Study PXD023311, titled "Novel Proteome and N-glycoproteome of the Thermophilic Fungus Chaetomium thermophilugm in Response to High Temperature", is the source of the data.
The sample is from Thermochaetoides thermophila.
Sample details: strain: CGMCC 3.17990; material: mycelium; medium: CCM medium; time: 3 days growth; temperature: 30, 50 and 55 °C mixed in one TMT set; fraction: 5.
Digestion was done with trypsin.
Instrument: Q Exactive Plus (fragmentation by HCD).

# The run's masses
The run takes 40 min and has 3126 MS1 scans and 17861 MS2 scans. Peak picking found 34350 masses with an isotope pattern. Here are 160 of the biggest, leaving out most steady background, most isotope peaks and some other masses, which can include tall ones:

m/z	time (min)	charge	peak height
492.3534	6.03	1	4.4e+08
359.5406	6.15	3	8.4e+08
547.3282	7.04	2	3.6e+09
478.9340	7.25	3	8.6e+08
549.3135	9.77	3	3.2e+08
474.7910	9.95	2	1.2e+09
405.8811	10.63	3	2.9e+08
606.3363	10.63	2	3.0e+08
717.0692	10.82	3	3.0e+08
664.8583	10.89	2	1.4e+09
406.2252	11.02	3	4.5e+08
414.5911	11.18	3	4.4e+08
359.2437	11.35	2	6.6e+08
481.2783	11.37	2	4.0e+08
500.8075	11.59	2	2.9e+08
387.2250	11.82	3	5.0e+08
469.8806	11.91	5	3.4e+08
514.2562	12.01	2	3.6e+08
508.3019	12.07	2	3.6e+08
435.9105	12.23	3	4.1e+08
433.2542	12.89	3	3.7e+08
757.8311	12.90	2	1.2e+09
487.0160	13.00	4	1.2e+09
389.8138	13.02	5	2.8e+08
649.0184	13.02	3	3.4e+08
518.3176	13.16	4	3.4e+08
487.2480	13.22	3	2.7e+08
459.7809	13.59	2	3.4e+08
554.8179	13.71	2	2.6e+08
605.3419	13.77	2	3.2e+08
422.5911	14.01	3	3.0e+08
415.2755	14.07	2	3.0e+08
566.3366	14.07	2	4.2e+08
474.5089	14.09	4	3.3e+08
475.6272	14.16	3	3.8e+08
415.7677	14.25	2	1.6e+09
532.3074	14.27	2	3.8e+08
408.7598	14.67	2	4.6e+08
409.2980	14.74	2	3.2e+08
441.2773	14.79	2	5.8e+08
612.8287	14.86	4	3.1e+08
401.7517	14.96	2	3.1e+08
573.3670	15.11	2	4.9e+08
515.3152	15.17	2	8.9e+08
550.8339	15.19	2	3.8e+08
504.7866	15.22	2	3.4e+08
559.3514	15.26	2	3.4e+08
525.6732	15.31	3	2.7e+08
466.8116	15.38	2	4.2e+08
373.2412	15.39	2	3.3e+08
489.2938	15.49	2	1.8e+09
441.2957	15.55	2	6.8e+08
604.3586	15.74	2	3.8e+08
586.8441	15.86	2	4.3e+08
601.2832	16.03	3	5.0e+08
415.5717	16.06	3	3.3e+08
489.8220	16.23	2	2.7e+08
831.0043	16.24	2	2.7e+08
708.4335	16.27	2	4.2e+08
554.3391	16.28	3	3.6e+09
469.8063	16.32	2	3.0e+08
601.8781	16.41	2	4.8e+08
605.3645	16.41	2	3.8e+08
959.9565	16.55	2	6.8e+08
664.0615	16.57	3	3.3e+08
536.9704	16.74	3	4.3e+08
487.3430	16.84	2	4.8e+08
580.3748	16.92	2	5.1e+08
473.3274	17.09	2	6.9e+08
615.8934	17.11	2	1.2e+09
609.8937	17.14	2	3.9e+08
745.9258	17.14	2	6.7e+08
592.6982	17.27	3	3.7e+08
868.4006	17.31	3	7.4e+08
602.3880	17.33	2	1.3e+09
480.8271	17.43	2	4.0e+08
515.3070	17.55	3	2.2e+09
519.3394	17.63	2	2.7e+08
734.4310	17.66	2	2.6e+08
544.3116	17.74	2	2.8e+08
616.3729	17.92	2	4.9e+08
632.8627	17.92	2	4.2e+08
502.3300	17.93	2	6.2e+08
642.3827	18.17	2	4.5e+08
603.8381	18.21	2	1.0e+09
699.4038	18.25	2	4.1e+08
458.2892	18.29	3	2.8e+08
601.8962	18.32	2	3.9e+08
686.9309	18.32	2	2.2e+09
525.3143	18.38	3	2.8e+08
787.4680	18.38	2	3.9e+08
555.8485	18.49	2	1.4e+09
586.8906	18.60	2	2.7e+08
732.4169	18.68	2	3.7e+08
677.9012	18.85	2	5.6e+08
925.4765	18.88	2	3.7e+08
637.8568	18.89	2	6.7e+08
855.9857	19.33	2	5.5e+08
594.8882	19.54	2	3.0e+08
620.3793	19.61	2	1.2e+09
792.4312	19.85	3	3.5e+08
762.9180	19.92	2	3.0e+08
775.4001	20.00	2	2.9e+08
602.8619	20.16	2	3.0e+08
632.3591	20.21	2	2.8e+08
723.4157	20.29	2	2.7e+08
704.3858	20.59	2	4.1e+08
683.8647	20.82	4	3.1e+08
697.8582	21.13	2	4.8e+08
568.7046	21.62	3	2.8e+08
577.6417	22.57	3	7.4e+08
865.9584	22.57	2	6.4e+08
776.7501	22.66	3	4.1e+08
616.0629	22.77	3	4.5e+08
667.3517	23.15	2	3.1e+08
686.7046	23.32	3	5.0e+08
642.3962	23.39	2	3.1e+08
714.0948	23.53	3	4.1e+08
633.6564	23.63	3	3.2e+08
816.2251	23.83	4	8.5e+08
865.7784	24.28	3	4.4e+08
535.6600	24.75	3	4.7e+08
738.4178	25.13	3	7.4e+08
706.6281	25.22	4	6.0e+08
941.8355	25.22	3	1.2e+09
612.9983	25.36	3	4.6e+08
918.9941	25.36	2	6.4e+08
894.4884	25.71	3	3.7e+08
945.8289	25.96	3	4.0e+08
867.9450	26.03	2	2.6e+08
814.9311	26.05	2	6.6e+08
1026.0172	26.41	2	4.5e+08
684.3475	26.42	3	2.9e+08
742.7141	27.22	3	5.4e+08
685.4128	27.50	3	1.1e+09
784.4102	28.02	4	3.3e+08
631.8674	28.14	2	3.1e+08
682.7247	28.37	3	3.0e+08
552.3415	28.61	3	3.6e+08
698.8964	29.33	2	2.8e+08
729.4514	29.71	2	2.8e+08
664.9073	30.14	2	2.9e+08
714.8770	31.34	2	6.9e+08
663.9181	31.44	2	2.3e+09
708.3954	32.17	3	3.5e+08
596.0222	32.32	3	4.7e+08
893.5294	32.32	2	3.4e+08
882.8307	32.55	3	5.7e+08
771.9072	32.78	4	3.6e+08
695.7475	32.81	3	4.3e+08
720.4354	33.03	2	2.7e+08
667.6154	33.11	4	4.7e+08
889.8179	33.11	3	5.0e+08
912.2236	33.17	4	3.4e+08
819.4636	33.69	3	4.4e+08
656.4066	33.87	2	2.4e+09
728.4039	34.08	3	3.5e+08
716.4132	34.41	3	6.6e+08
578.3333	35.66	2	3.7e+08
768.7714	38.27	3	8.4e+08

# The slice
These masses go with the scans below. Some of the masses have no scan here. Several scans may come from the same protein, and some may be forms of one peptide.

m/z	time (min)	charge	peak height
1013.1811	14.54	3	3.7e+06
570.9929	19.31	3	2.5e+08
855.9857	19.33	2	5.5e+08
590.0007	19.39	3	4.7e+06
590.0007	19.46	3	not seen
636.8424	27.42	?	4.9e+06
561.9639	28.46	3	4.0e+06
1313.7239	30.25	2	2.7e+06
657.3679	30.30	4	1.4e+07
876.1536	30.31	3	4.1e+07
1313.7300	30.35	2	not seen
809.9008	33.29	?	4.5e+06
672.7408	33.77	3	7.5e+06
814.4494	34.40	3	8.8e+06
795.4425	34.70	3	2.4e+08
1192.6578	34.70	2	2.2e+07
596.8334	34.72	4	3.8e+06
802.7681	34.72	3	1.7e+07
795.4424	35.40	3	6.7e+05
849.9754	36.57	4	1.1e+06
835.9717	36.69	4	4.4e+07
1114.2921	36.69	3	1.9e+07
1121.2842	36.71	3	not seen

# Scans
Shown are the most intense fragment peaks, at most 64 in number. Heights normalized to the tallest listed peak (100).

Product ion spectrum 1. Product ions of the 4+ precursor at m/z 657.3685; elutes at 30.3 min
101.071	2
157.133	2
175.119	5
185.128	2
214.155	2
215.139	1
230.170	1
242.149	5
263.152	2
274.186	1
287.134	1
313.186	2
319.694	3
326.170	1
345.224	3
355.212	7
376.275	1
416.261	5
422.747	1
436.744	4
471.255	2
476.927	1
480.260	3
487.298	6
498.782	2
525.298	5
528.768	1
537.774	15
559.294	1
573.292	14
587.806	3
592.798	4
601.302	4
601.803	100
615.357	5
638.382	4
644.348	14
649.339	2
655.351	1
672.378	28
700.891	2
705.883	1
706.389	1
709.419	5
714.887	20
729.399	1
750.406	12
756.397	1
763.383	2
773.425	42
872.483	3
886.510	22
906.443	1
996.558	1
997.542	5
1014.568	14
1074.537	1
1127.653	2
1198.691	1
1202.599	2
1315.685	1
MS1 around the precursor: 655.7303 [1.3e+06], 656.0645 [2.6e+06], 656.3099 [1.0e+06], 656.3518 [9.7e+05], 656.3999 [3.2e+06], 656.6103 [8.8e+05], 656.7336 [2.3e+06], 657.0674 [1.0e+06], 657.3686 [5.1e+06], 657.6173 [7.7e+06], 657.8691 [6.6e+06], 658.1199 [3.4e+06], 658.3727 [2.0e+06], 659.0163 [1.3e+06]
Annotated peaks:
101.071 imm. Q
157.133 internal LA-CO
175.119 y1+
185.128 internal LA
214.155 internal IQ-CO
215.139 internal IT
230.170 intact tag
242.149 internal IQ
263.152 b3++
274.186 y2+
287.134 internal TGQ
313.186 internal AIQ
319.694 b4++
345.224 y3+
355.212 b5++
416.261 y4+
436.744 b6++
471.255 b7-H2O++
480.260 b7++
487.298 y5+
498.782 y10-H2O++
525.298 b3+
528.768 b8-H2O++
537.774 b8++
573.292 b9++
592.798 b10-H2O++
601.803 b10++
615.357 y6+
638.382 b4+
649.339 b11-H2O++
655.351 y7-NH3+
672.378 y7+
705.883 b12-H2O++
706.389 b12-H2O++ 13C
709.419 b5+
714.887 b12++
750.406 b13++
756.397 y8-NH3+
773.425 y8+
872.483 b6+
886.510 y9+
996.558 y10-H2O+
997.542 y10-NH3+
1014.568 y10+
1074.537 b8+
1127.653 y11+
1198.691 y12+
1202.599 b10+
1315.685 b11+
Proposed sequence: [+229.1629]-ASHLAYSDAGLLAIQITGQAAAVR
Reliability: 0.99
Not ruled out: none
From: Cytochrome b-c1 complex subunit 2, mitochondrial (CTHT_0007240, G0RYM7, Chaetomium thermophilum)

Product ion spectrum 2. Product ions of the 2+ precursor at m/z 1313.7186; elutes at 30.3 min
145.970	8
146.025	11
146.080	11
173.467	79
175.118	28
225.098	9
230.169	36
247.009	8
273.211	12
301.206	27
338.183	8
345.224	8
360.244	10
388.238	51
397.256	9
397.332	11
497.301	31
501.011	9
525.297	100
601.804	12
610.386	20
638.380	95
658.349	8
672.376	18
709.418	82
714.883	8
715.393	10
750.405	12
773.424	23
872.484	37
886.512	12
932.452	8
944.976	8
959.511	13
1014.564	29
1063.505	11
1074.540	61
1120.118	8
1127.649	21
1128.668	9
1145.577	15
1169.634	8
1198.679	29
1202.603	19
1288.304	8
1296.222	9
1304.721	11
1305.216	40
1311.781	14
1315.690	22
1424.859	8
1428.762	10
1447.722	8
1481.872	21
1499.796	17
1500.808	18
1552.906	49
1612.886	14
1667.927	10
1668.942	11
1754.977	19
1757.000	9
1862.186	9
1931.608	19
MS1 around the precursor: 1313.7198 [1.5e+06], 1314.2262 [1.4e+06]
Same neutral mass as scan 1, in a different charge state and at about the same time. The peaks in common include scan 1's y1+, y3+, y7+, y8+, y9+, y10+, y11+ and y12+.
Annotated peaks:
175.118 y1+
225.098 internal SH
230.169 intact tag
273.211 a1+
301.206 b1+
338.183 internal SHL
345.224 y3+
360.244 a2+
388.238 b2+
497.301 a3+
525.297 b3+
610.386 a4+
638.380 b4+
672.376 y7+
709.418 b5+
714.883 b12++
750.405 b13++
773.424 y8+
872.484 b6+
886.512 y9+
959.511 b7+
1014.564 y10+
1074.540 b8+
1120.118 y22++
1127.649 y11+
1145.577 b9+
1198.679 y12+
1202.603 b10+
1304.721 precursor-H2O++
1305.216 precursor-NH3++
1311.781 y13+
1315.690 b11+
1424.859 y14+
1428.762 b12+
1481.872 y15+
1499.796 b13+
1500.808 b13+ 13C
1552.906 y16+
1612.886 b14+
1667.927 y17+
1668.942 y17+ 13C
1754.977 y18+
Proposed sequence: [+229.1629]-ASHLAYSDAGLLAIQITGQAAAVR
Reliability: 0.90
Not ruled out: none
From: Cytochrome b-c1 complex subunit 2, mitochondrial (CTHT_0007240, G0RYM7, Chaetomium thermophilum)

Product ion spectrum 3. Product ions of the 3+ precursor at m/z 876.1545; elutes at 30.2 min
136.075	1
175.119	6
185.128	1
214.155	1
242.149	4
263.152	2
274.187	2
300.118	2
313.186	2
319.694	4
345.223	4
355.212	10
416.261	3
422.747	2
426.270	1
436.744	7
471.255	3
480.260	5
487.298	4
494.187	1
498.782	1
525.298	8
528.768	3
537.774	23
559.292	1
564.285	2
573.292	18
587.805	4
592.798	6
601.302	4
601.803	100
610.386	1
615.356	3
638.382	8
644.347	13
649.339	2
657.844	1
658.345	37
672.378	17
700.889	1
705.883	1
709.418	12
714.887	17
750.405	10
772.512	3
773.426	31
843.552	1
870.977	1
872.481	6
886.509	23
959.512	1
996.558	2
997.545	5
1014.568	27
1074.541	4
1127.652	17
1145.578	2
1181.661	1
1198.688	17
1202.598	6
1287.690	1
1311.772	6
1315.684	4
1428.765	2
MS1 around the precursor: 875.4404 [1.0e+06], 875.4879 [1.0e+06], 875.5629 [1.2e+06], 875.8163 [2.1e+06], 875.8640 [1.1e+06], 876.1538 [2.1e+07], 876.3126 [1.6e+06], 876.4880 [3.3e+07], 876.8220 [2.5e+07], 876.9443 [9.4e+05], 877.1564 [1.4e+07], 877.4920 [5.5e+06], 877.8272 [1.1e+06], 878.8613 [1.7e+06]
Same neutral mass as scan 1, in a different charge state and at about the same time. The peaks in common include that scan's y5+, y6+, y7+, y8+, y9+, y10+, y11+ and y12+.
Annotated peaks:
136.075 imm. Y
175.119 y1+
185.128 internal LA
214.155 internal IQ-CO
242.149 internal IQ
263.152 b3++
274.187 y2+
313.186 internal AIQ
319.694 b4++
345.223 y3+
355.212 b5++
416.261 y4+
426.270 internal LAIQ
436.744 b6++
471.255 b7-H2O++
480.260 b7++
487.298 y5+
498.782 y10-H2O++
525.298 b3+
528.768 b8-H2O++
537.774 b8++
564.285 b9-H2O++
573.292 b9++
592.798 b10-H2O++
601.803 b10++
610.386 a4+
615.356 y6+
638.382 b4+
649.339 b11-H2O++
658.345 b11++
672.378 y7+
705.883 b12-H2O++
709.418 b5+
714.887 b12++
750.405 b13++
773.426 y8+
870.977 b15++
872.481 b6+
886.509 y9+
959.512 b7+
996.558 y10-H2O+
997.545 y10-NH3+
1014.568 y10+
1074.541 b8+
1127.652 y11+
1145.578 b9+
1181.661 y12-NH3+
1198.688 y12+
1202.598 b10+
1287.690 a11+
1311.772 y13+
1315.684 b11+
1428.765 b12+
Proposed sequence: [+229.1629]-ASHLAYSDAGLLAIQITGQAAAVR
Reliability: 0.99
Not ruled out: none
From: Cytochrome b-c1 complex subunit 2, mitochondrial (CTHT_0007240, G0RYM7, Chaetomium thermophilum)

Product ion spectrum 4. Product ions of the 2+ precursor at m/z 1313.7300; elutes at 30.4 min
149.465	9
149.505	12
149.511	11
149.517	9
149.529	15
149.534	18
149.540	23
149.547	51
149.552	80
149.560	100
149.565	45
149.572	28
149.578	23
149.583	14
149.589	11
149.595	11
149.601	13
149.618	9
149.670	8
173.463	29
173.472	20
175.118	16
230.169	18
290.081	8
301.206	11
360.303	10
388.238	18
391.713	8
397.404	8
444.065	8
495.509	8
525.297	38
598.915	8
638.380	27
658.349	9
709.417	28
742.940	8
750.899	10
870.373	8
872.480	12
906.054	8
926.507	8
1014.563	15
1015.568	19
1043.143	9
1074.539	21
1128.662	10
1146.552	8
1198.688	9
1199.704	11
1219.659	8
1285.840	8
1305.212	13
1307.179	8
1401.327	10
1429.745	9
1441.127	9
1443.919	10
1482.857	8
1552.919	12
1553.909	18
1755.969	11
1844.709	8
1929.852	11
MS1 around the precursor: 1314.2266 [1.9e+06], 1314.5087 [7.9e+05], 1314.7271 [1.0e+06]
The same neutral mass as scan 1, at another charge and at about the same time. Recurring here: that scan's b3+, b4+, b5+, b6+, b8+, y1+, y10+ and y12+.
Annotated peaks:
175.118 y1+
230.169 intact tag
301.206 b1+
388.238 b2+
525.297 b3+
638.380 b4+
709.417 b5+
872.480 b6+
1014.563 y10+
1015.568 y10+ 13C
1074.539 b8+
1198.688 y12+
1305.212 precursor-NH3++
1552.919 y16+
1553.909 y16+ 13C
Proposed sequence: [+229.1629]-ASHLAYSDAGLLAIQITGQAAAVR
Reliability: 0.90
Not ruled out: none
From: Cytochrome b-c1 complex subunit 2, mitochondrial (CTHT_0007240, G0RYM7, Chaetomium thermophilum)

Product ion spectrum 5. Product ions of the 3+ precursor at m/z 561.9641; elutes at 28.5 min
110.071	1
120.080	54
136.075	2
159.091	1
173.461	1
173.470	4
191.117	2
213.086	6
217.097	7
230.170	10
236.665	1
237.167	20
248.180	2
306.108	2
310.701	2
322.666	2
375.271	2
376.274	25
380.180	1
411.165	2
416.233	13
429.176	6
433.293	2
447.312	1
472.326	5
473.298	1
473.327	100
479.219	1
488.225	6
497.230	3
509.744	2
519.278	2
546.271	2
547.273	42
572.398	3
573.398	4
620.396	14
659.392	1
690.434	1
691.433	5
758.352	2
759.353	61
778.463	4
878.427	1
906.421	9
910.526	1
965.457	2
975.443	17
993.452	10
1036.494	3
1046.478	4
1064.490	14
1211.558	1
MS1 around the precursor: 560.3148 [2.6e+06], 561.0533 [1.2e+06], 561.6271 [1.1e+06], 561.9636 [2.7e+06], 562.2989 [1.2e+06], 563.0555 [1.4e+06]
Annotated peaks:
120.080 imm. F
213.086 internal PD
230.170 intact tag
237.167 y2++
310.701 y3++
376.274 y1+
416.233 b2+
473.327 y2+
519.278 a3+
547.273 b3+
620.396 y3+
691.433 y4+
759.353 b5+
778.463 y5+
878.427 a6+
906.421 b6+
965.457 a7+
975.443 b7-H2O+
993.452 b7+
1036.494 a8+
1046.478 b8-H2O+
1064.490 b8+
1211.558 b9+
Proposed sequence: [+229.1629]-ADMPDFSAFPK[+229.1629]
Reliability: 0.99
Not ruled out: none
From: Protein CSN12 homolog (CTHT_0056910, G0SCE3, Chaetomium thermophilum)

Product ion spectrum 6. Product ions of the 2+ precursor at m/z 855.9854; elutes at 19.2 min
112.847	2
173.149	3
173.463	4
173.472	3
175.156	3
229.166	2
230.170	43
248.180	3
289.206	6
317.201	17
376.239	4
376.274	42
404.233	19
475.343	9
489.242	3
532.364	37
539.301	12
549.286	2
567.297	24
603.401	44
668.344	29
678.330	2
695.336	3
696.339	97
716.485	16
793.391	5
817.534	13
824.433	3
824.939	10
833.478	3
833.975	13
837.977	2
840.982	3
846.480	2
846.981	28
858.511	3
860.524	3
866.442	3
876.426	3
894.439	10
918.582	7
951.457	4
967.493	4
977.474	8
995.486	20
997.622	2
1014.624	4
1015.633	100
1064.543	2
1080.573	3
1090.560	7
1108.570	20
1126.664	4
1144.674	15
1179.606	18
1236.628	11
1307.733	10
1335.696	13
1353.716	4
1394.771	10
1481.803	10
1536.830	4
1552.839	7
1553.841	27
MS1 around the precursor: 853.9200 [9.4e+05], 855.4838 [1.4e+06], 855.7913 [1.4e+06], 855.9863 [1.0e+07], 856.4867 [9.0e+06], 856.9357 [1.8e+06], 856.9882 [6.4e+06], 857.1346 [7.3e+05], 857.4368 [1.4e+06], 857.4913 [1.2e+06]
Annotated peaks:
230.170 intact tag
289.206 a1+
317.201 b1+
376.239 a2+
376.274 y1+
404.233 b2+
475.343 y2+
532.364 y3+
539.301 a3+
549.286 b3-H2O+
567.297 b3+
603.401 y4+
668.344 a4+
678.330 b4-H2O+
696.339 b4+
716.485 y5+
793.391 b5+
817.534 y6+
846.981 precursor-H2O++
866.442 a6+
876.426 b6-H2O+
894.439 b6+
918.582 y7+
967.493 a7+
977.474 b7-H2O+
995.486 b7+
997.622 y8-H2O+
1015.633 y8+
1080.573 a8+
1090.560 b8-H2O+
1108.570 b8+
1126.664 y9-H2O+
1144.674 y9+
1179.606 b9+
1236.628 b10+
1307.733 y10+
1335.696 b11+
1394.771 y11+
Proposed sequence: [+229.1629]-SSYEPTTIAGVK[+229.1629]
Reliability: 0.99
Not ruled out: none
From: Cytochrome b-c1 complex subunit 2, mitochondrial (CTHT_0007240, G0RYM7, Chaetomium thermophilum)

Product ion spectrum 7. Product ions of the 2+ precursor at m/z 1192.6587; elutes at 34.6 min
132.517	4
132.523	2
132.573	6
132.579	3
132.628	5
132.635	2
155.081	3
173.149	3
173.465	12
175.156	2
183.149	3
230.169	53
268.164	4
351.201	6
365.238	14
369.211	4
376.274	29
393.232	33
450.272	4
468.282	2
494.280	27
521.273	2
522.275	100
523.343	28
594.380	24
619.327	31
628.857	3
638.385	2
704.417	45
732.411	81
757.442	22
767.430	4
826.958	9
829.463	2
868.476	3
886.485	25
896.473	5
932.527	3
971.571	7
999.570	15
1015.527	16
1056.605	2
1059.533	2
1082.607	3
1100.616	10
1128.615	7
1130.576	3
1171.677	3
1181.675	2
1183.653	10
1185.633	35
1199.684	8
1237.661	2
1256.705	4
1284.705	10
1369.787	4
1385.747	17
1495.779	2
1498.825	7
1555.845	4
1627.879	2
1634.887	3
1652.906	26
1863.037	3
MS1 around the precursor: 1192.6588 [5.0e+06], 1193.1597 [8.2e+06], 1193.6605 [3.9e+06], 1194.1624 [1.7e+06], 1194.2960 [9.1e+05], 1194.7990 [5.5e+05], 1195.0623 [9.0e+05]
Annotated peaks:
155.081 internal PG
230.169 intact tag
268.164 internal LPG
365.238 a1+
369.211 internal PGLT
376.274 y1+
393.232 b1+
468.282 internal PGLTV
494.280 a2+
522.275 b2+
523.343 y2+
594.380 y3+
619.327 b3+
704.417 a4+
732.411 b4+
757.442 y4+
826.958 y13++
829.463 b5+
868.476 b6-H2O+
886.485 b6+
971.571 a7+
999.570 b7+
1015.527 y6+
1082.607 b8-H2O+
1100.616 b8+
1128.615 y7+
1181.675 b9-H2O+
1183.653 precursor-H2O++
1185.633 y8+
1199.684 b9+
1256.705 b10+
1284.705 y9+
1369.787 b11+
1385.747 y10+
1498.825 b12+
1555.845 y12+
1627.879 b13+
1634.887 y13-H2O+
1652.906 y13+
1863.037 y15+
Proposed sequence: [+229.1629]-YEPLPGLTVGLEEYAFK[+229.1629]
Reliability: 0.99
Not ruled out: none
From: Cytochrome b-c1 complex subunit 2, mitochondrial (CTHT_0007240, G0RYM7, Chaetomium thermophilum)

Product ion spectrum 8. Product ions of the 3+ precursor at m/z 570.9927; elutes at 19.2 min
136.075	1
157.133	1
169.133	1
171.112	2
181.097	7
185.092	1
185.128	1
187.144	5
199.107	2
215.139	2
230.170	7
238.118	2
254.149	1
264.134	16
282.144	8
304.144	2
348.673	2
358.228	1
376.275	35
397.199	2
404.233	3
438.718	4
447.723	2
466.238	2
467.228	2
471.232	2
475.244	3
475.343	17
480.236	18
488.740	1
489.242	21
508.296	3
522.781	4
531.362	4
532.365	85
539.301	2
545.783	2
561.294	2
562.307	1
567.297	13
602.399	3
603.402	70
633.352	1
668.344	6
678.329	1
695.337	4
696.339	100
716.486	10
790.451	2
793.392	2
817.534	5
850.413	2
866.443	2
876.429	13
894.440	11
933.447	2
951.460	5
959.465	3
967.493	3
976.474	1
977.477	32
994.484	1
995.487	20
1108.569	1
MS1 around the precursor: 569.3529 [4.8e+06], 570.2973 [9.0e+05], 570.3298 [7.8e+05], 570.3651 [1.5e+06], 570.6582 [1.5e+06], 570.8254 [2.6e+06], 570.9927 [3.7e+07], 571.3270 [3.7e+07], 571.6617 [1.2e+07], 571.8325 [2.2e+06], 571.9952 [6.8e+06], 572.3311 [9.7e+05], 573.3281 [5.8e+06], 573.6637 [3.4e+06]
Same neutral mass as scan 6, in a different charge state and at about the same time. The peaks in common include that scan's b7+, b8+, y1+, y2+, y3+, y4+, y5+ and y6+.
Annotated peaks:
136.075 imm. Y
157.133 internal IA-CO
171.112 internal PT-CO
181.097 internal PT-H2O
185.128 internal IA
187.144 internal TI-CO
199.107 internal PT
215.139 internal TI
230.170 intact tag
376.275 y1+
404.233 b2+
475.343 y2+
532.365 y3+
539.301 a3+
567.297 b3+
603.402 y4+
668.344 a4+
678.329 b4-H2O+
696.339 b4+
716.486 y5+
793.392 b5+
817.534 y6+
866.443 a6+
876.429 b6-H2O+
894.440 b6+
967.493 a7+
977.477 b7-H2O+
995.487 b7+
1108.569 b8+
Proposed sequence: [+229.1629]-SSYEPTTIAGVK[+229.1629]
Reliability: 0.99
Not ruled out: none
From: Cytochrome b-c1 complex subunit 2, mitochondrial (CTHT_0007240, G0RYM7, Chaetomium thermophilum)

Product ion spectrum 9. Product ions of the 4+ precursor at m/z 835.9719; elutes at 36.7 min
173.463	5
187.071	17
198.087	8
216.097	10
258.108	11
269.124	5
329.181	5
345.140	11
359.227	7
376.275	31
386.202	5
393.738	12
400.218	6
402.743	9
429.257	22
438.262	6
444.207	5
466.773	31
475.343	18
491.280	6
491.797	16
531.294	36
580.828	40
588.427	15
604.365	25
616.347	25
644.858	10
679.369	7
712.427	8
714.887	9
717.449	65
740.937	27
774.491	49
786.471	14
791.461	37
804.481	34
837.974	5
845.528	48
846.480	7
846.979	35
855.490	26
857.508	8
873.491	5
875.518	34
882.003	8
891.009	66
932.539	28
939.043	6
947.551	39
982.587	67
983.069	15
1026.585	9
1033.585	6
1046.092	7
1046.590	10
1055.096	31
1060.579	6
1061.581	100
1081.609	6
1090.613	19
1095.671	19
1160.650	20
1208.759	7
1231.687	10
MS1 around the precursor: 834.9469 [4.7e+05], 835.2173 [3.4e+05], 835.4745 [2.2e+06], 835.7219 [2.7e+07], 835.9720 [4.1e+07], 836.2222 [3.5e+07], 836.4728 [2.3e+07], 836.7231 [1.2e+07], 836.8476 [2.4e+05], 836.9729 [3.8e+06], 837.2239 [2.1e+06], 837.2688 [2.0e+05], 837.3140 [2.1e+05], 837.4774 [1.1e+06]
Annotated peaks:
187.071 internal GE
198.087 internal SQ-H2O
216.097 internal SQ
258.108 internal AGE
329.181 internal SQL
345.140 internal SAGE
376.275 y1+
386.202 internal GSQL
475.343 y2+
491.280 b2+
491.797 y7++
588.427 y3+
604.365 b3+
712.427 y11++
717.449 b4+
740.937 y12++
774.491 y5+
786.471 b5-H2O+
791.461 y13++
804.481 b5+
845.528 y6+
846.480 y14-H2O++
846.979 y14-NH3++
855.490 y14++
857.508 b6-H2O+
875.518 b6+
882.003 y15-H2O++
891.009 y15++
932.539 b7+
939.043 y16-NH3++
947.551 y16++
982.587 y7+
983.069 y17++
1026.585 y18++
1033.585 a8+
1046.092 y19-H2O++
1046.590 y19-NH3++
1055.096 y19++
1061.581 b8+
1081.609 y20-H2O++
1090.613 y20++
1095.671 y8+
1160.650 b9+
1208.759 y9+
1231.687 b10+
Proposed sequence: [+229.1629]-FNLLSAGEVAGSALAQTGSQLIHAGELVK[+229.1629] via the M+1 peak
Reliability: 0.99
Not ruled out: none
From: Cytochrome b-c1 complex subunit 2, mitochondrial (CTHT_0007240, G0RYM7, Chaetomium thermophilum)

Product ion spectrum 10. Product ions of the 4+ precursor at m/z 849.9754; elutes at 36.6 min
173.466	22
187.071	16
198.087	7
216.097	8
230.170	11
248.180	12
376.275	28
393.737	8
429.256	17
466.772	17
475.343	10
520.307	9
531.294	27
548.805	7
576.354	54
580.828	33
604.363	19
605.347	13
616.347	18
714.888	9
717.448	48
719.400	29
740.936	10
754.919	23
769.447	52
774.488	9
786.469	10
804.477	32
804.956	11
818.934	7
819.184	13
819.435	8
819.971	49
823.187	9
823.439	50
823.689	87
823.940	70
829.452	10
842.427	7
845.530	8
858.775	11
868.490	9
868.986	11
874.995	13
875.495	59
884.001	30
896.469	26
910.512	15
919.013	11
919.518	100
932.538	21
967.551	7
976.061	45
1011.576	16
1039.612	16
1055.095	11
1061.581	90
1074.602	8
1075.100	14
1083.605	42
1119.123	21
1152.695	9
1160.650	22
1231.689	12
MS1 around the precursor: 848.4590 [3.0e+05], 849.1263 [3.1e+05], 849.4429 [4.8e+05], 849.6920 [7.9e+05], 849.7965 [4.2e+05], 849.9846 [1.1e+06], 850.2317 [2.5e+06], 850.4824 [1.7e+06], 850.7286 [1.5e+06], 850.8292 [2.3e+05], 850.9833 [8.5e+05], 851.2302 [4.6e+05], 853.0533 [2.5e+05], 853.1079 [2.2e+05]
Annotated peaks:
187.071 internal GE
198.087 internal SQ-H2O
216.097 internal SQ
230.170 intact tag
376.275 y1+
475.343 y2+
520.307 y7++
604.363 b3+
717.448 b4+
740.936 y11++
769.447 y12++
774.488 y5+
786.469 b5-H2O+
804.477 b5+
819.971 y13++
845.530 y6+
874.995 y14-H2O++
884.001 y14++
910.512 y15-H2O++
919.518 y15++
932.538 b7+
967.551 y16-NH3++
976.061 y16++
1011.576 y17++
1039.612 y7+
1055.095 y18++
1061.581 b8+
1074.602 y19-H2O++
1075.100 y19-NH3++
1083.605 y19++
1119.123 y20++
1152.695 y8+
1160.650 b9+
1231.689 b10+
Proposed sequence: [+229.1629]-FNLLSAGEVAGSALAQTGSQLIH[+57.0215]AGELVK[+229.1629]
Reliability: 0.90
Not ruled out: none
From: Cytochrome b-c1 complex subunit 2, mitochondrial (CTHT_0007240, G0RYM7, Chaetomium thermophilum)

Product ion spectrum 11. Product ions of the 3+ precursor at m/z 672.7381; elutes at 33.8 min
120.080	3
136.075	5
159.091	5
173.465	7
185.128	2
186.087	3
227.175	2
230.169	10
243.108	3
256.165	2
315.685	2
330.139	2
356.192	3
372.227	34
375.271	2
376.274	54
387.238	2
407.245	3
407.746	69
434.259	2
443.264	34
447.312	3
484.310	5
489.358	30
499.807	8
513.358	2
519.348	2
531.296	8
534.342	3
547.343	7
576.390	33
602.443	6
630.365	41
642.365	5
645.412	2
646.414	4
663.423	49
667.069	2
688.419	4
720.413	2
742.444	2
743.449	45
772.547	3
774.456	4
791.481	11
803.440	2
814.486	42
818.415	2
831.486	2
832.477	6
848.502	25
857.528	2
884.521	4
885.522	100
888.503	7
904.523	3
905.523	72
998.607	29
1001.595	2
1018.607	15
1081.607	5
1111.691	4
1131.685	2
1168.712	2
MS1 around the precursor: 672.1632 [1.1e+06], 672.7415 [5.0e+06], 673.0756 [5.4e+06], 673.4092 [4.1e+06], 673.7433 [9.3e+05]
Annotated peaks:
185.128 internal LA
186.087 internal GQ
227.175 internal LL
230.169 intact tag
243.108 internal GGQ
256.165 internal LAA
330.139 internal GGQS
356.192 internal LGGQ
376.274 y1+
387.238 y5-H2O++
489.358 y2+
531.296 b3+
576.390 y3+
630.365 b4+
645.412 y4-H2O+
663.423 y4+
667.069 precursor-NH3+++
743.449 b5+
774.456 y5-NH3+
791.481 y5+
814.486 b6+
848.502 y6+
857.528 a7+
885.522 b7+
888.503 y7-NH3+
905.523 y7+
998.607 b8+
1018.607 y8+
1111.691 b9+
1131.685 y9+
1168.712 b10+
Proposed sequence: [+229.1629]-ETAVLAALLGGQSSIK[+229.1629]
Reliability: 0.99
Not ruled out: none
From: Cytochrome b-c1 complex subunit 2, mitochondrial (CTHT_0007240, G0RYM7, Chaetomium thermophilum)

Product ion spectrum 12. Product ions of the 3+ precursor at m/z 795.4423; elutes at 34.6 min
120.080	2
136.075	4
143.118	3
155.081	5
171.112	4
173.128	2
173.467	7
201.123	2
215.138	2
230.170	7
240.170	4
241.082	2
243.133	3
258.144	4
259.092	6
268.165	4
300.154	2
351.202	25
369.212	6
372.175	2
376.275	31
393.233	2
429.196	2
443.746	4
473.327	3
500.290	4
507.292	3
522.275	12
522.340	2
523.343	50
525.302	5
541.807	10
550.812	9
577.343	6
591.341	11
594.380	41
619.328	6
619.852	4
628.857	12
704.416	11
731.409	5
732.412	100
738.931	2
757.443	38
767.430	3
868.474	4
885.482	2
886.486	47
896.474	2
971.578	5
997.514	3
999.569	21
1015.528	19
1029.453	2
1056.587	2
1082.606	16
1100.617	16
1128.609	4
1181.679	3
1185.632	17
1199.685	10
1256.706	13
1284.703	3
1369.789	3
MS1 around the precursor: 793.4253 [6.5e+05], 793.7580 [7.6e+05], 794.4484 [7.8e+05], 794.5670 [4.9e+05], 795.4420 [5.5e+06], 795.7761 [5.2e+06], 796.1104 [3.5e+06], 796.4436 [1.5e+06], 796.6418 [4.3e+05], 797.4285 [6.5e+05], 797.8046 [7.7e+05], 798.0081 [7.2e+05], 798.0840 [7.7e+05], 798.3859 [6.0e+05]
The same neutral mass as scan 7, in a different charge state and at about the same time. Shared peaks include scan 7's y1+, y2+, y3+, y4+, y6+, y7+, y8+ and y9+.
Annotated peaks:
120.080 imm. F
136.075 imm. Y
143.118 internal GL-CO
155.081 internal PG
171.112 internal GL
173.128 internal TV-CO
201.123 internal TV
215.138 internal LT
230.170 intact tag
241.082 internal EE-H2O
243.133 internal LE
258.144 internal TVG
259.092 internal EE
268.165 internal LPG
300.154 internal GLE
369.212 internal PGLT
372.175 internal LEE
376.275 y1+
393.233 b1+
429.196 internal GLEE
443.746 y5++
522.275 b2+
523.343 y2+
525.302 internal PGLTVG
594.380 y3+
619.328 b3+
704.416 a4+
732.412 b4+
757.443 y4+
868.474 b6-H2O+
886.486 b6+
971.578 a7+
997.514 y6-H2O+
999.569 b7+
1015.528 y6+
1082.606 b8-H2O+
1100.617 b8+
1128.609 y7+
1181.679 b9-H2O+
1185.632 y8+
1199.685 b9+
1256.706 b10+
1284.703 y9+
1369.789 b11+
Proposed sequence: [+229.1629]-YEPLPGLTVGLEEYAFK[+229.1629]
Reliability: 0.99
Not ruled out: none
From: Cytochrome b-c1 complex subunit 2, mitochondrial (CTHT_0007240, G0RYM7, Chaetomium thermophilum)

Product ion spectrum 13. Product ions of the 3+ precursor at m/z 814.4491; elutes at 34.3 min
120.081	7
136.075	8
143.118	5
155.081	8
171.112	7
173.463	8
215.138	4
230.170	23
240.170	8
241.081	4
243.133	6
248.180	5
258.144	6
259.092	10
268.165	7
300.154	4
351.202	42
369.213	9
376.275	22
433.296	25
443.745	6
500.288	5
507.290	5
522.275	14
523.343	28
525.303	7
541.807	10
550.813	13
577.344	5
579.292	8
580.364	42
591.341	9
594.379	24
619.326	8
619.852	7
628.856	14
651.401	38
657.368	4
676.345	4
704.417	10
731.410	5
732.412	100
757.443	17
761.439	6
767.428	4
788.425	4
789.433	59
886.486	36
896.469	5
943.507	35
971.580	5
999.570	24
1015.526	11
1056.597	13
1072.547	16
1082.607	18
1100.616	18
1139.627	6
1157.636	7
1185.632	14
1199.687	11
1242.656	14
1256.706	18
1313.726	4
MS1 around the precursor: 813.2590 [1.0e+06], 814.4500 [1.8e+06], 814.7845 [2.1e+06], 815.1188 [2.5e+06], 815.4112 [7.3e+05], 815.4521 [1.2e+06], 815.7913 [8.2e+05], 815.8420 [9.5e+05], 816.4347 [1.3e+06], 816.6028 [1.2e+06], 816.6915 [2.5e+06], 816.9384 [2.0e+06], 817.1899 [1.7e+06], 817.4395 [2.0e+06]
Compared with scan 12, the neutral mass is about 57.02 Da heavier. Recurring here: that scan's b7+, b8+, b9+, b10+, y1+, y2+, y3+ and y4+. Shifted by that mass: that scan's y6+ to 1072.547, y7+ to 1185.632, y8+ to 1242.656.
Annotated peaks:
120.081 imm. F
136.075 imm. Y
143.118 internal GL-CO
155.081 internal PG
171.112 internal GL
215.138 internal LT
230.170 intact tag
243.133 internal LE
258.144 internal TVG
268.165 internal LPG
300.154 internal GLE
369.213 internal PGLT
376.275 y1+
522.275 b2+
523.343 y2+
525.303 internal PGLTVG
594.379 y3+
619.326 b3+
704.417 a4+
732.412 b4+
757.443 y4+
886.486 b6+
943.507 y5+
971.580 a7+
999.570 b7+
1072.547 y6+
1082.607 b8-H2O+
1100.616 b8+
1185.632 y7+
1199.687 b9+
1242.656 y8+
1256.706 b10+
Proposed sequence: [+229.1629]-YEPLPGLTVGLEE[+57.0215]YAFK[+229.1629]
Reliability: 0.75
Not ruled out: none of these - 0.25
From: Cytochrome b-c1 complex subunit 2, mitochondrial (CTHT_0007240, G0RYM7, Chaetomium thermophilum), if the peptide is right

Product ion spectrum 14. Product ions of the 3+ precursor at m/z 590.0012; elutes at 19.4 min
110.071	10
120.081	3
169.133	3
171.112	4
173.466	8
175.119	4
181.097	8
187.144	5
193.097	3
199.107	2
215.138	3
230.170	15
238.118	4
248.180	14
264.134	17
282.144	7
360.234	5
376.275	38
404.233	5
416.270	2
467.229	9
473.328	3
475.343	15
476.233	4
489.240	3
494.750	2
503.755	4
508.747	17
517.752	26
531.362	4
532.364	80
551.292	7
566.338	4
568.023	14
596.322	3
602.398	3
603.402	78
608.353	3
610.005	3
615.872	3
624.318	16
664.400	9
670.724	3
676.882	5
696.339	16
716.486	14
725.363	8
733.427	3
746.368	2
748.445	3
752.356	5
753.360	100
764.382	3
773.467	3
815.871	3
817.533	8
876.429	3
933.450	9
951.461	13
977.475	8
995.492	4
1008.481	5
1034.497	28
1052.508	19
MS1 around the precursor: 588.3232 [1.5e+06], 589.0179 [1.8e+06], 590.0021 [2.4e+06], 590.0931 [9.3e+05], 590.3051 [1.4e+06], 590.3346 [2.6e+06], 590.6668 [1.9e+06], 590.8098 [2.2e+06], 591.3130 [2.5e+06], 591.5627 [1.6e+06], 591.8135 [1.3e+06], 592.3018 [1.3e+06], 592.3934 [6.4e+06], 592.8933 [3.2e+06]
Annotated peaks:
171.112 internal PT-CO
181.097 internal PT-H2O
187.144 internal TI-CO
199.107 internal PT
215.138 internal TI
230.170 intact tag
376.275 y1+
404.233 b2+
475.343 y2+
532.364 y3+
603.402 y4+
716.486 y5+
725.363 a4+
753.360 b4+
817.533 y6+
933.450 b6-H2O+
951.461 b6+
1034.497 b7-H2O+
1052.508 b7+
Proposed sequence: [+229.1629]-SSYE[+57.0215]PTTIAGVK[+229.1629]
Reliability: 0.35
Not ruled out: none of these - 0.65
From: Cytochrome b-c1 complex subunit 2, mitochondrial (CTHT_0007240, G0RYM7, Chaetomium thermophilum), if the peptide is right

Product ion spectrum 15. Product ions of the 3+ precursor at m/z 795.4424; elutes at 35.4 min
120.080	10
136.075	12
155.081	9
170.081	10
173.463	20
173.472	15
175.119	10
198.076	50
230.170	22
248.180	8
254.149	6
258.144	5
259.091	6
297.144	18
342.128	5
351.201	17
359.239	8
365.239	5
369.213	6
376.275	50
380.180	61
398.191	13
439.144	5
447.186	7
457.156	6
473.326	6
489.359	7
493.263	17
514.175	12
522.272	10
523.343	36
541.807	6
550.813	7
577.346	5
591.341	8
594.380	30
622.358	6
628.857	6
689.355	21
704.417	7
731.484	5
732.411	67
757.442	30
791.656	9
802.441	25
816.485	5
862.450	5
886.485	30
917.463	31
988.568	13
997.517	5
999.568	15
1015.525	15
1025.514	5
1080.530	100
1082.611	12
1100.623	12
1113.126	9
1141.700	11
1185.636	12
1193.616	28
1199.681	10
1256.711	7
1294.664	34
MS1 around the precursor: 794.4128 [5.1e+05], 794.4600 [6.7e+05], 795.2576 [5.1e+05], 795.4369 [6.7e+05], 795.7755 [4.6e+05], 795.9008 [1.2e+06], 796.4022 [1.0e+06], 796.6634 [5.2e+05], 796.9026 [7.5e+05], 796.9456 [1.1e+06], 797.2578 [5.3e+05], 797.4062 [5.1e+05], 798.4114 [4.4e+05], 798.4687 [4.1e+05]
The same precursor as scan 12. Recurring here: scan 12's b9+, b10+, y1+, y2+, y3+, y4+, y6+ and y8+.
Annotated peaks:
120.080 imm. F
136.075 imm. Y
230.170 intact tag
258.144 internal TVG
365.239 a1+
369.213 internal PGLT
376.275 y1+
522.272 b2+
523.343 y2+
594.380 y3+
704.417 a4+
732.411 b4+
757.442 y4+
886.485 b6+
997.517 y6-H2O+
999.568 b7+
1015.525 y6+
1082.611 b8-H2O+
1100.623 b8+
1185.636 y8+
1199.681 b9+
1256.711 b10+
Proposed sequence: [+229.1629]-YEPLPGLTVGLEEYAFK[+229.1629]
Reliability: 0.99
Not ruled out: none
From: Cytochrome b-c1 complex subunit 2, mitochondrial (CTHT_0007240, G0RYM7, Chaetomium thermophilum)

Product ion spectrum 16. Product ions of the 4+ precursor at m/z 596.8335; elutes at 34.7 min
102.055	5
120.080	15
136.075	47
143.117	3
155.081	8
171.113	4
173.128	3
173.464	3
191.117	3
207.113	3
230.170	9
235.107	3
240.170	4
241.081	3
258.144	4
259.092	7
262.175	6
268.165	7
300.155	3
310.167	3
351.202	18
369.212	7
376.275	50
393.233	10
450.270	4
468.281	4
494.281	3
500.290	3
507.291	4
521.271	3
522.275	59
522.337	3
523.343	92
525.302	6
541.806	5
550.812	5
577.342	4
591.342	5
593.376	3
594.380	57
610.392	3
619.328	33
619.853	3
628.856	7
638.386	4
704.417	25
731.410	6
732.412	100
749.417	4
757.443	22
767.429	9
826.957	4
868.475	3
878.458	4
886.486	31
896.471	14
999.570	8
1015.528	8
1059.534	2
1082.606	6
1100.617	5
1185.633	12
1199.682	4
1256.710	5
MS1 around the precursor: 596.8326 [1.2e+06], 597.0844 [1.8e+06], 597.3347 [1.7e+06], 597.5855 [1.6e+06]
The same neutral mass as scan 12, at another charge and at about the same time. The peaks in common include scan 12's b9+, b10+, y1+, y2+, y3+, y4+, y6+ and y8+.
Annotated peaks:
102.055 imm. E
120.080 imm. F
136.075 imm. Y
143.117 internal GL-CO
155.081 internal PG
171.113 internal GL
207.113 internal YA-CO
230.170 intact tag
235.107 internal YA
241.081 internal EE-H2O
258.144 internal TVG
259.092 internal EE
262.175 y2++
268.165 internal LPG
300.155 internal GLE
369.212 internal PGLT
376.275 y1+
393.233 b1+
468.281 internal PGLTV
494.281 a2+
522.275 b2+
523.343 y2+
525.302 internal PGLTVG
594.380 y3+
619.328 b3+
704.417 a4+
732.412 b4+
757.443 y4+
826.957 y13++
868.475 b6-H2O+
886.486 b6+
999.570 b7+
1015.528 y6+
1082.606 b8-H2O+
1100.617 b8+
1185.633 y8+
1199.682 b9+
1256.710 b10+
Proposed sequence: [+229.1629]-YEPLPGLTVGLEEYAFK[+229.1629]
Reliability: 0.99
Not ruled out: none
From: Cytochrome b-c1 complex subunit 2, mitochondrial (CTHT_0007240, G0RYM7, Chaetomium thermophilum)

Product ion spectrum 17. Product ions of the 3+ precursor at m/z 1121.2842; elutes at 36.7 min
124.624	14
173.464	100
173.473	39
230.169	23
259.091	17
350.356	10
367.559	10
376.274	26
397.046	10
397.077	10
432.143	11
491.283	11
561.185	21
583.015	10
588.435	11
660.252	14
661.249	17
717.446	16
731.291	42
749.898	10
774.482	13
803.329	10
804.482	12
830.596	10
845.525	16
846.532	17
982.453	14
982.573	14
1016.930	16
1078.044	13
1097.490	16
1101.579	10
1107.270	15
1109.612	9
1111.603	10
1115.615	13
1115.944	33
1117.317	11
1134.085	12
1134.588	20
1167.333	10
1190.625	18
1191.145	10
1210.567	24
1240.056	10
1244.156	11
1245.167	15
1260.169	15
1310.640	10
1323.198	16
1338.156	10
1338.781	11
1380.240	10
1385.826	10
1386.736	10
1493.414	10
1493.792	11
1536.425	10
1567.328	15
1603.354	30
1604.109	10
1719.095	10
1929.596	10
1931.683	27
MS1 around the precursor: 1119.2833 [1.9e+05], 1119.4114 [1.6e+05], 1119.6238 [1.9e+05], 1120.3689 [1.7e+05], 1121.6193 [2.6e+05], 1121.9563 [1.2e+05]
Annotated peaks:
230.169 intact tag
376.274 y1+
491.283 b2+
588.435 y3+
717.446 b4+
774.482 y5+
804.482 b5+
845.525 y6+
846.532 y6+ 13C
982.573 y7+
1115.615 precursor-NH3+++
1115.944 precursor-NH3+++ 13C
1244.156 y23++
1323.198 b25++
1493.792 b28++
Proposed sequence: [+229.1629]-FNLLSAGEVAGSALAQTGSQLIHAGELVK[+229.1629], carrying a sodium ion in place of a proton (+21.982 Da) at an undetermined site
Reliability: 0.40
Not ruled out: none of these - 0.60
From: Cytochrome b-c1 complex subunit 2, mitochondrial (CTHT_0007240, G0RYM7, Chaetomium thermophilum), if the peptide is right

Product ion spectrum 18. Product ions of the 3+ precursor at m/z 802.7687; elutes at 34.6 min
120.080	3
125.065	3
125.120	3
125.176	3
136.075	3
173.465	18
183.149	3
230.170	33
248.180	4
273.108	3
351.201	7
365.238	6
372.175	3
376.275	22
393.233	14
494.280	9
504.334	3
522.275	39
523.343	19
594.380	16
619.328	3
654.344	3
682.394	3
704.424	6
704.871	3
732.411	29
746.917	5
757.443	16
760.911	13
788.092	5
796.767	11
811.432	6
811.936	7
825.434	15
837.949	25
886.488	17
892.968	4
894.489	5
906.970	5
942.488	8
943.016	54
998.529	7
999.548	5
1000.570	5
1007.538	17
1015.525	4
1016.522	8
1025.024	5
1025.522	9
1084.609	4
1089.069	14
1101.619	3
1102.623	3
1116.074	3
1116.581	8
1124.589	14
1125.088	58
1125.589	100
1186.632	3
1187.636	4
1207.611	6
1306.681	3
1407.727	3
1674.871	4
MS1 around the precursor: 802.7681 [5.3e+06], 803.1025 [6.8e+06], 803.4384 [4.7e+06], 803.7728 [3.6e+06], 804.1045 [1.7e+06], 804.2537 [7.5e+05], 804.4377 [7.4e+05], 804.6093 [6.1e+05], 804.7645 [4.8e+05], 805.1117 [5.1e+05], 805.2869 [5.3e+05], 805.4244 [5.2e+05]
Compared with scan 15, this peptide measures about 21.98 Da heavier. The peaks in common include that scan's b2+, b4+, b6+, y1+, y2+, y3+ and y4+. Moved by the same mass: that scan's y8+ to 1207.611.
Annotated peaks:
120.080 imm. F
136.075 imm. Y
230.170 intact tag
365.238 a1+
376.275 y1+
393.233 b1+
494.280 a2+
522.275 b2+
523.343 y2+
594.380 y3+
619.328 b3+
732.411 b4+
757.443 y4+
760.911 y11++
796.767 precursor-H2O+++
837.949 y13++
886.488 b6+
894.489 y14++
943.016 y15++
998.529 y16-H2O++
1007.538 y16++
1207.611 y8+
1306.681 y9+
1407.727 y10+
Proposed sequence: [+229.1629]-YEPLPGLTVGLEEYAFK[+229.1629] with a sodium ion in place of a proton (+21.982 Da) (unlocalised)
Reliability: 0.90
Not ruled out: none
From: Cytochrome b-c1 complex subunit 2, mitochondrial (CTHT_0007240, G0RYM7, Chaetomium thermophilum)

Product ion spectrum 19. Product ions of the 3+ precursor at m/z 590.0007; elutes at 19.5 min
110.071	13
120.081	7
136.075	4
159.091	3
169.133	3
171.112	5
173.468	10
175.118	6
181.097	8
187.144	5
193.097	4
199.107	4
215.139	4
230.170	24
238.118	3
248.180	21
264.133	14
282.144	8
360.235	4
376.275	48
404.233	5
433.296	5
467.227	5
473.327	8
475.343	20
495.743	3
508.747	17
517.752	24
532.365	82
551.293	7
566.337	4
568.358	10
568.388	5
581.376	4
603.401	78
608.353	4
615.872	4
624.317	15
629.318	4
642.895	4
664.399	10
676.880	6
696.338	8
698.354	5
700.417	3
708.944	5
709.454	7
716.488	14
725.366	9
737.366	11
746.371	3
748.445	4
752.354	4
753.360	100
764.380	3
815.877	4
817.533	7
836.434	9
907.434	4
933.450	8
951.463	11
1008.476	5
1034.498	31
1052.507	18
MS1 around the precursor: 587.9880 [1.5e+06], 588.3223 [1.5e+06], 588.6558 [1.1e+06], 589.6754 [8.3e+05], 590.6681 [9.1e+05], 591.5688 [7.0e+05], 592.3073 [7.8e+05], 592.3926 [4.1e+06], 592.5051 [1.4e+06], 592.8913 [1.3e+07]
Annotated peaks:
136.075 imm. Y
171.112 internal PT-CO
181.097 internal PT-H2O
187.144 internal TI-CO
199.107 internal PT
215.139 internal TI
230.170 intact tag
376.275 y1+
404.233 b2+
475.343 y2+
532.365 y3+
603.401 y4+
716.488 y5+
725.366 a4+
753.360 b4+
817.533 y6+
933.450 b6-H2O+
951.463 b6+
1034.498 b7-H2O+
1052.507 b7+
Proposed sequence: [+229.1629]-SSYE[+57.0215]PTTIAGVK[+229.1629]
Reliability: 0.35
Not ruled out: none of these - 0.65
From: Cytochrome b-c1 complex subunit 2, mitochondrial (CTHT_0007240, G0RYM7, Chaetomium thermophilum), if the peptide is right

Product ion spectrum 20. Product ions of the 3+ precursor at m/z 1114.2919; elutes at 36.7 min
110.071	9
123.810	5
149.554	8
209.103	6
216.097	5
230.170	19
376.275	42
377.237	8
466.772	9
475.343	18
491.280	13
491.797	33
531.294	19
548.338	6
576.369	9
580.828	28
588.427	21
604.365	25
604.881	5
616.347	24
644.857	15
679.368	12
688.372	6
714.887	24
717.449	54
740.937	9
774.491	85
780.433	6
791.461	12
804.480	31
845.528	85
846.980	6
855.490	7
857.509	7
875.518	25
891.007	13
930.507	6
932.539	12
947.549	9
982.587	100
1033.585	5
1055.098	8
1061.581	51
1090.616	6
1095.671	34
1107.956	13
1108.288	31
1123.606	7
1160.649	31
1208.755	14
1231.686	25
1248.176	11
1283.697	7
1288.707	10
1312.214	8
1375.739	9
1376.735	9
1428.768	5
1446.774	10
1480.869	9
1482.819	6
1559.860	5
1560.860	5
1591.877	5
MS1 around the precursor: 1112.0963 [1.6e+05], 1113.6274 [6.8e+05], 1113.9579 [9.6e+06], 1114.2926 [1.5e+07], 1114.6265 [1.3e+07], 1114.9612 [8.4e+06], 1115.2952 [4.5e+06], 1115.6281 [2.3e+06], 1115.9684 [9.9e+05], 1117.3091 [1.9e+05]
Annotated peaks:
110.071 imm. H
209.103 internal HA
216.097 internal SQ
230.170 intact tag
376.275 y1+
377.237 b1+
475.343 y2+
491.280 b2+
491.797 y7++
548.338 y8++
576.369 a3+
588.427 y3+
604.365 b3+
604.881 y9++
717.449 b4+
740.937 y12++
774.491 y5+
791.461 y13++
804.480 b5+
845.528 y6+
846.980 y14-NH3++
855.490 y14++
857.509 b6-H2O+
875.518 b6+
891.007 y15++
932.539 b7+
947.549 y16++
982.587 y7+
1033.585 a8+
1055.098 y19++
1061.581 b8+
1090.616 y20++
1095.671 y8+
1107.956 precursor-H2O+++
1108.288 precursor-NH3+++
1160.649 b9+
1208.755 y9+
1231.686 b10+
1248.176 b23++
1283.697 b24++
1288.707 b11+
1312.214 b25++
1375.739 b12+
1376.735 b26++
1428.768 b13-H2O+
1446.774 b13+
1480.869 y12+
1559.860 b14+
1560.860 b14+ 13C
Proposed sequence: [+229.1629]-FNLLSAGEVAGSALAQTGSQLIHAGELVK[+229.1629] via the M+1 peak
Reliability: 0.99
Not ruled out: none
From: Cytochrome b-c1 complex subunit 2, mitochondrial (CTHT_0007240, G0RYM7, Chaetomium thermophilum)

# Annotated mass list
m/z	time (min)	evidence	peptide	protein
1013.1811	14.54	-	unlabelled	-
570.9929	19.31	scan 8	[+229.1629]-SSYEPTTIAGVK[+229.1629]	Cytochrome b-c1 complex subunit 2, mitochondrial (G0RYM7)
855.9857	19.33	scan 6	[+229.1629]-SSYEPTTIAGVK[+229.1629]	Cytochrome b-c1 complex subunit 2, mitochondrial (G0RYM7)
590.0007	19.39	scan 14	[+229.1629]-SSYE[+57.0215]PTTIAGVK[+229.1629] (only a guess)	Cytochrome b-c1 complex subunit 2, mitochondrial (G0RYM7), if the peptide is right
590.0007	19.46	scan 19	[+229.1629]-SSYE[+57.0215]PTTIAGVK[+229.1629] (only a guess)	Cytochrome b-c1 complex subunit 2, mitochondrial (G0RYM7), if the peptide is right
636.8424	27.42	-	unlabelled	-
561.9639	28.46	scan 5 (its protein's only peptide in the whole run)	[+229.1629]-ADMPDFSAFPK[+229.1629]	Protein CSN12 homolog (G0SCE3) (rests on one peptide)
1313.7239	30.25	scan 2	[+229.1629]-ASHLAYSDAGLLAIQITGQAAAVR	Cytochrome b-c1 complex subunit 2, mitochondrial (G0RYM7)
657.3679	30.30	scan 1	[+229.1629]-ASHLAYSDAGLLAIQITGQAAAVR	Cytochrome b-c1 complex subunit 2, mitochondrial (G0RYM7)
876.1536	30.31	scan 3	[+229.1629]-ASHLAYSDAGLLAIQITGQAAAVR	Cytochrome b-c1 complex subunit 2, mitochondrial (G0RYM7)
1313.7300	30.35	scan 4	[+229.1629]-ASHLAYSDAGLLAIQITGQAAAVR	Cytochrome b-c1 complex subunit 2, mitochondrial (G0RYM7)
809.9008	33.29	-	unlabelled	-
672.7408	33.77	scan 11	[+229.1629]-ETAVLAALLGGQSSIK[+229.1629]	Cytochrome b-c1 complex subunit 2, mitochondrial (G0RYM7)
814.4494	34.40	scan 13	[+229.1629]-YEPLPGLTVGLEE[+57.0215]YAFK[+229.1629] (uncertain)	Cytochrome b-c1 complex subunit 2, mitochondrial (G0RYM7), if the peptide is right
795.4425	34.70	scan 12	[+229.1629]-YEPLPGLTVGLEEYAFK[+229.1629]	Cytochrome b-c1 complex subunit 2, mitochondrial (G0RYM7)
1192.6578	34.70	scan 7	[+229.1629]-YEPLPGLTVGLEEYAFK[+229.1629]	Cytochrome b-c1 complex subunit 2, mitochondrial (G0RYM7)
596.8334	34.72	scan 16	[+229.1629]-YEPLPGLTVGLEEYAFK[+229.1629]	Cytochrome b-c1 complex subunit 2, mitochondrial (G0RYM7)
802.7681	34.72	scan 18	[+229.1629]-YEPLPGLTVGLEEYAFK[+229.1629] plus a sodium ion in place of a proton (+21.982 Da), site not determined	Cytochrome b-c1 complex subunit 2, mitochondrial (G0RYM7)
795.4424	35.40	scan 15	[+229.1629]-YEPLPGLTVGLEEYAFK[+229.1629]	Cytochrome b-c1 complex subunit 2, mitochondrial (G0RYM7)
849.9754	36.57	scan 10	[+229.1629]-FNLLSAGEVAGSALAQTGSQLIH[+57.0215]AGELVK[+229.1629]	Cytochrome b-c1 complex subunit 2, mitochondrial (G0RYM7)
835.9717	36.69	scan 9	[+229.1629]-FNLLSAGEVAGSALAQTGSQLIHAGELVK[+229.1629] via the M+1 peak	Cytochrome b-c1 complex subunit 2, mitochondrial (G0RYM7)
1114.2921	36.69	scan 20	[+229.1629]-FNLLSAGEVAGSALAQTGSQLIHAGELVK[+229.1629] via the M+1 peak	Cytochrome b-c1 complex subunit 2, mitochondrial (G0RYM7)
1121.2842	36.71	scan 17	[+229.1629]-FNLLSAGEVAGSALAQTGSQLIHAGELVK[+229.1629] and a sodium ion in place of a proton (+21.982 Da), position not fixed by the fragments (only a guess)	Cytochrome b-c1 complex subunit 2, mitochondrial (G0RYM7), if the peptide is right

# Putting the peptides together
- Scans 1, 2, 3, 4, 6, 7, 8, 9, 10, 11, 12, 15, 16, 18 and 20: 5 peptides of Cytochrome b-c1 complex subunit 2, mitochondrial (CTHT_0007240, G0RYM7, Chaetomium thermophilum). These scans cover residues 38-49, 72-88, 286-301, 323-346 and 378-406 of its 553 residues. Scans 13, 14, 17 and 19 may belong here too.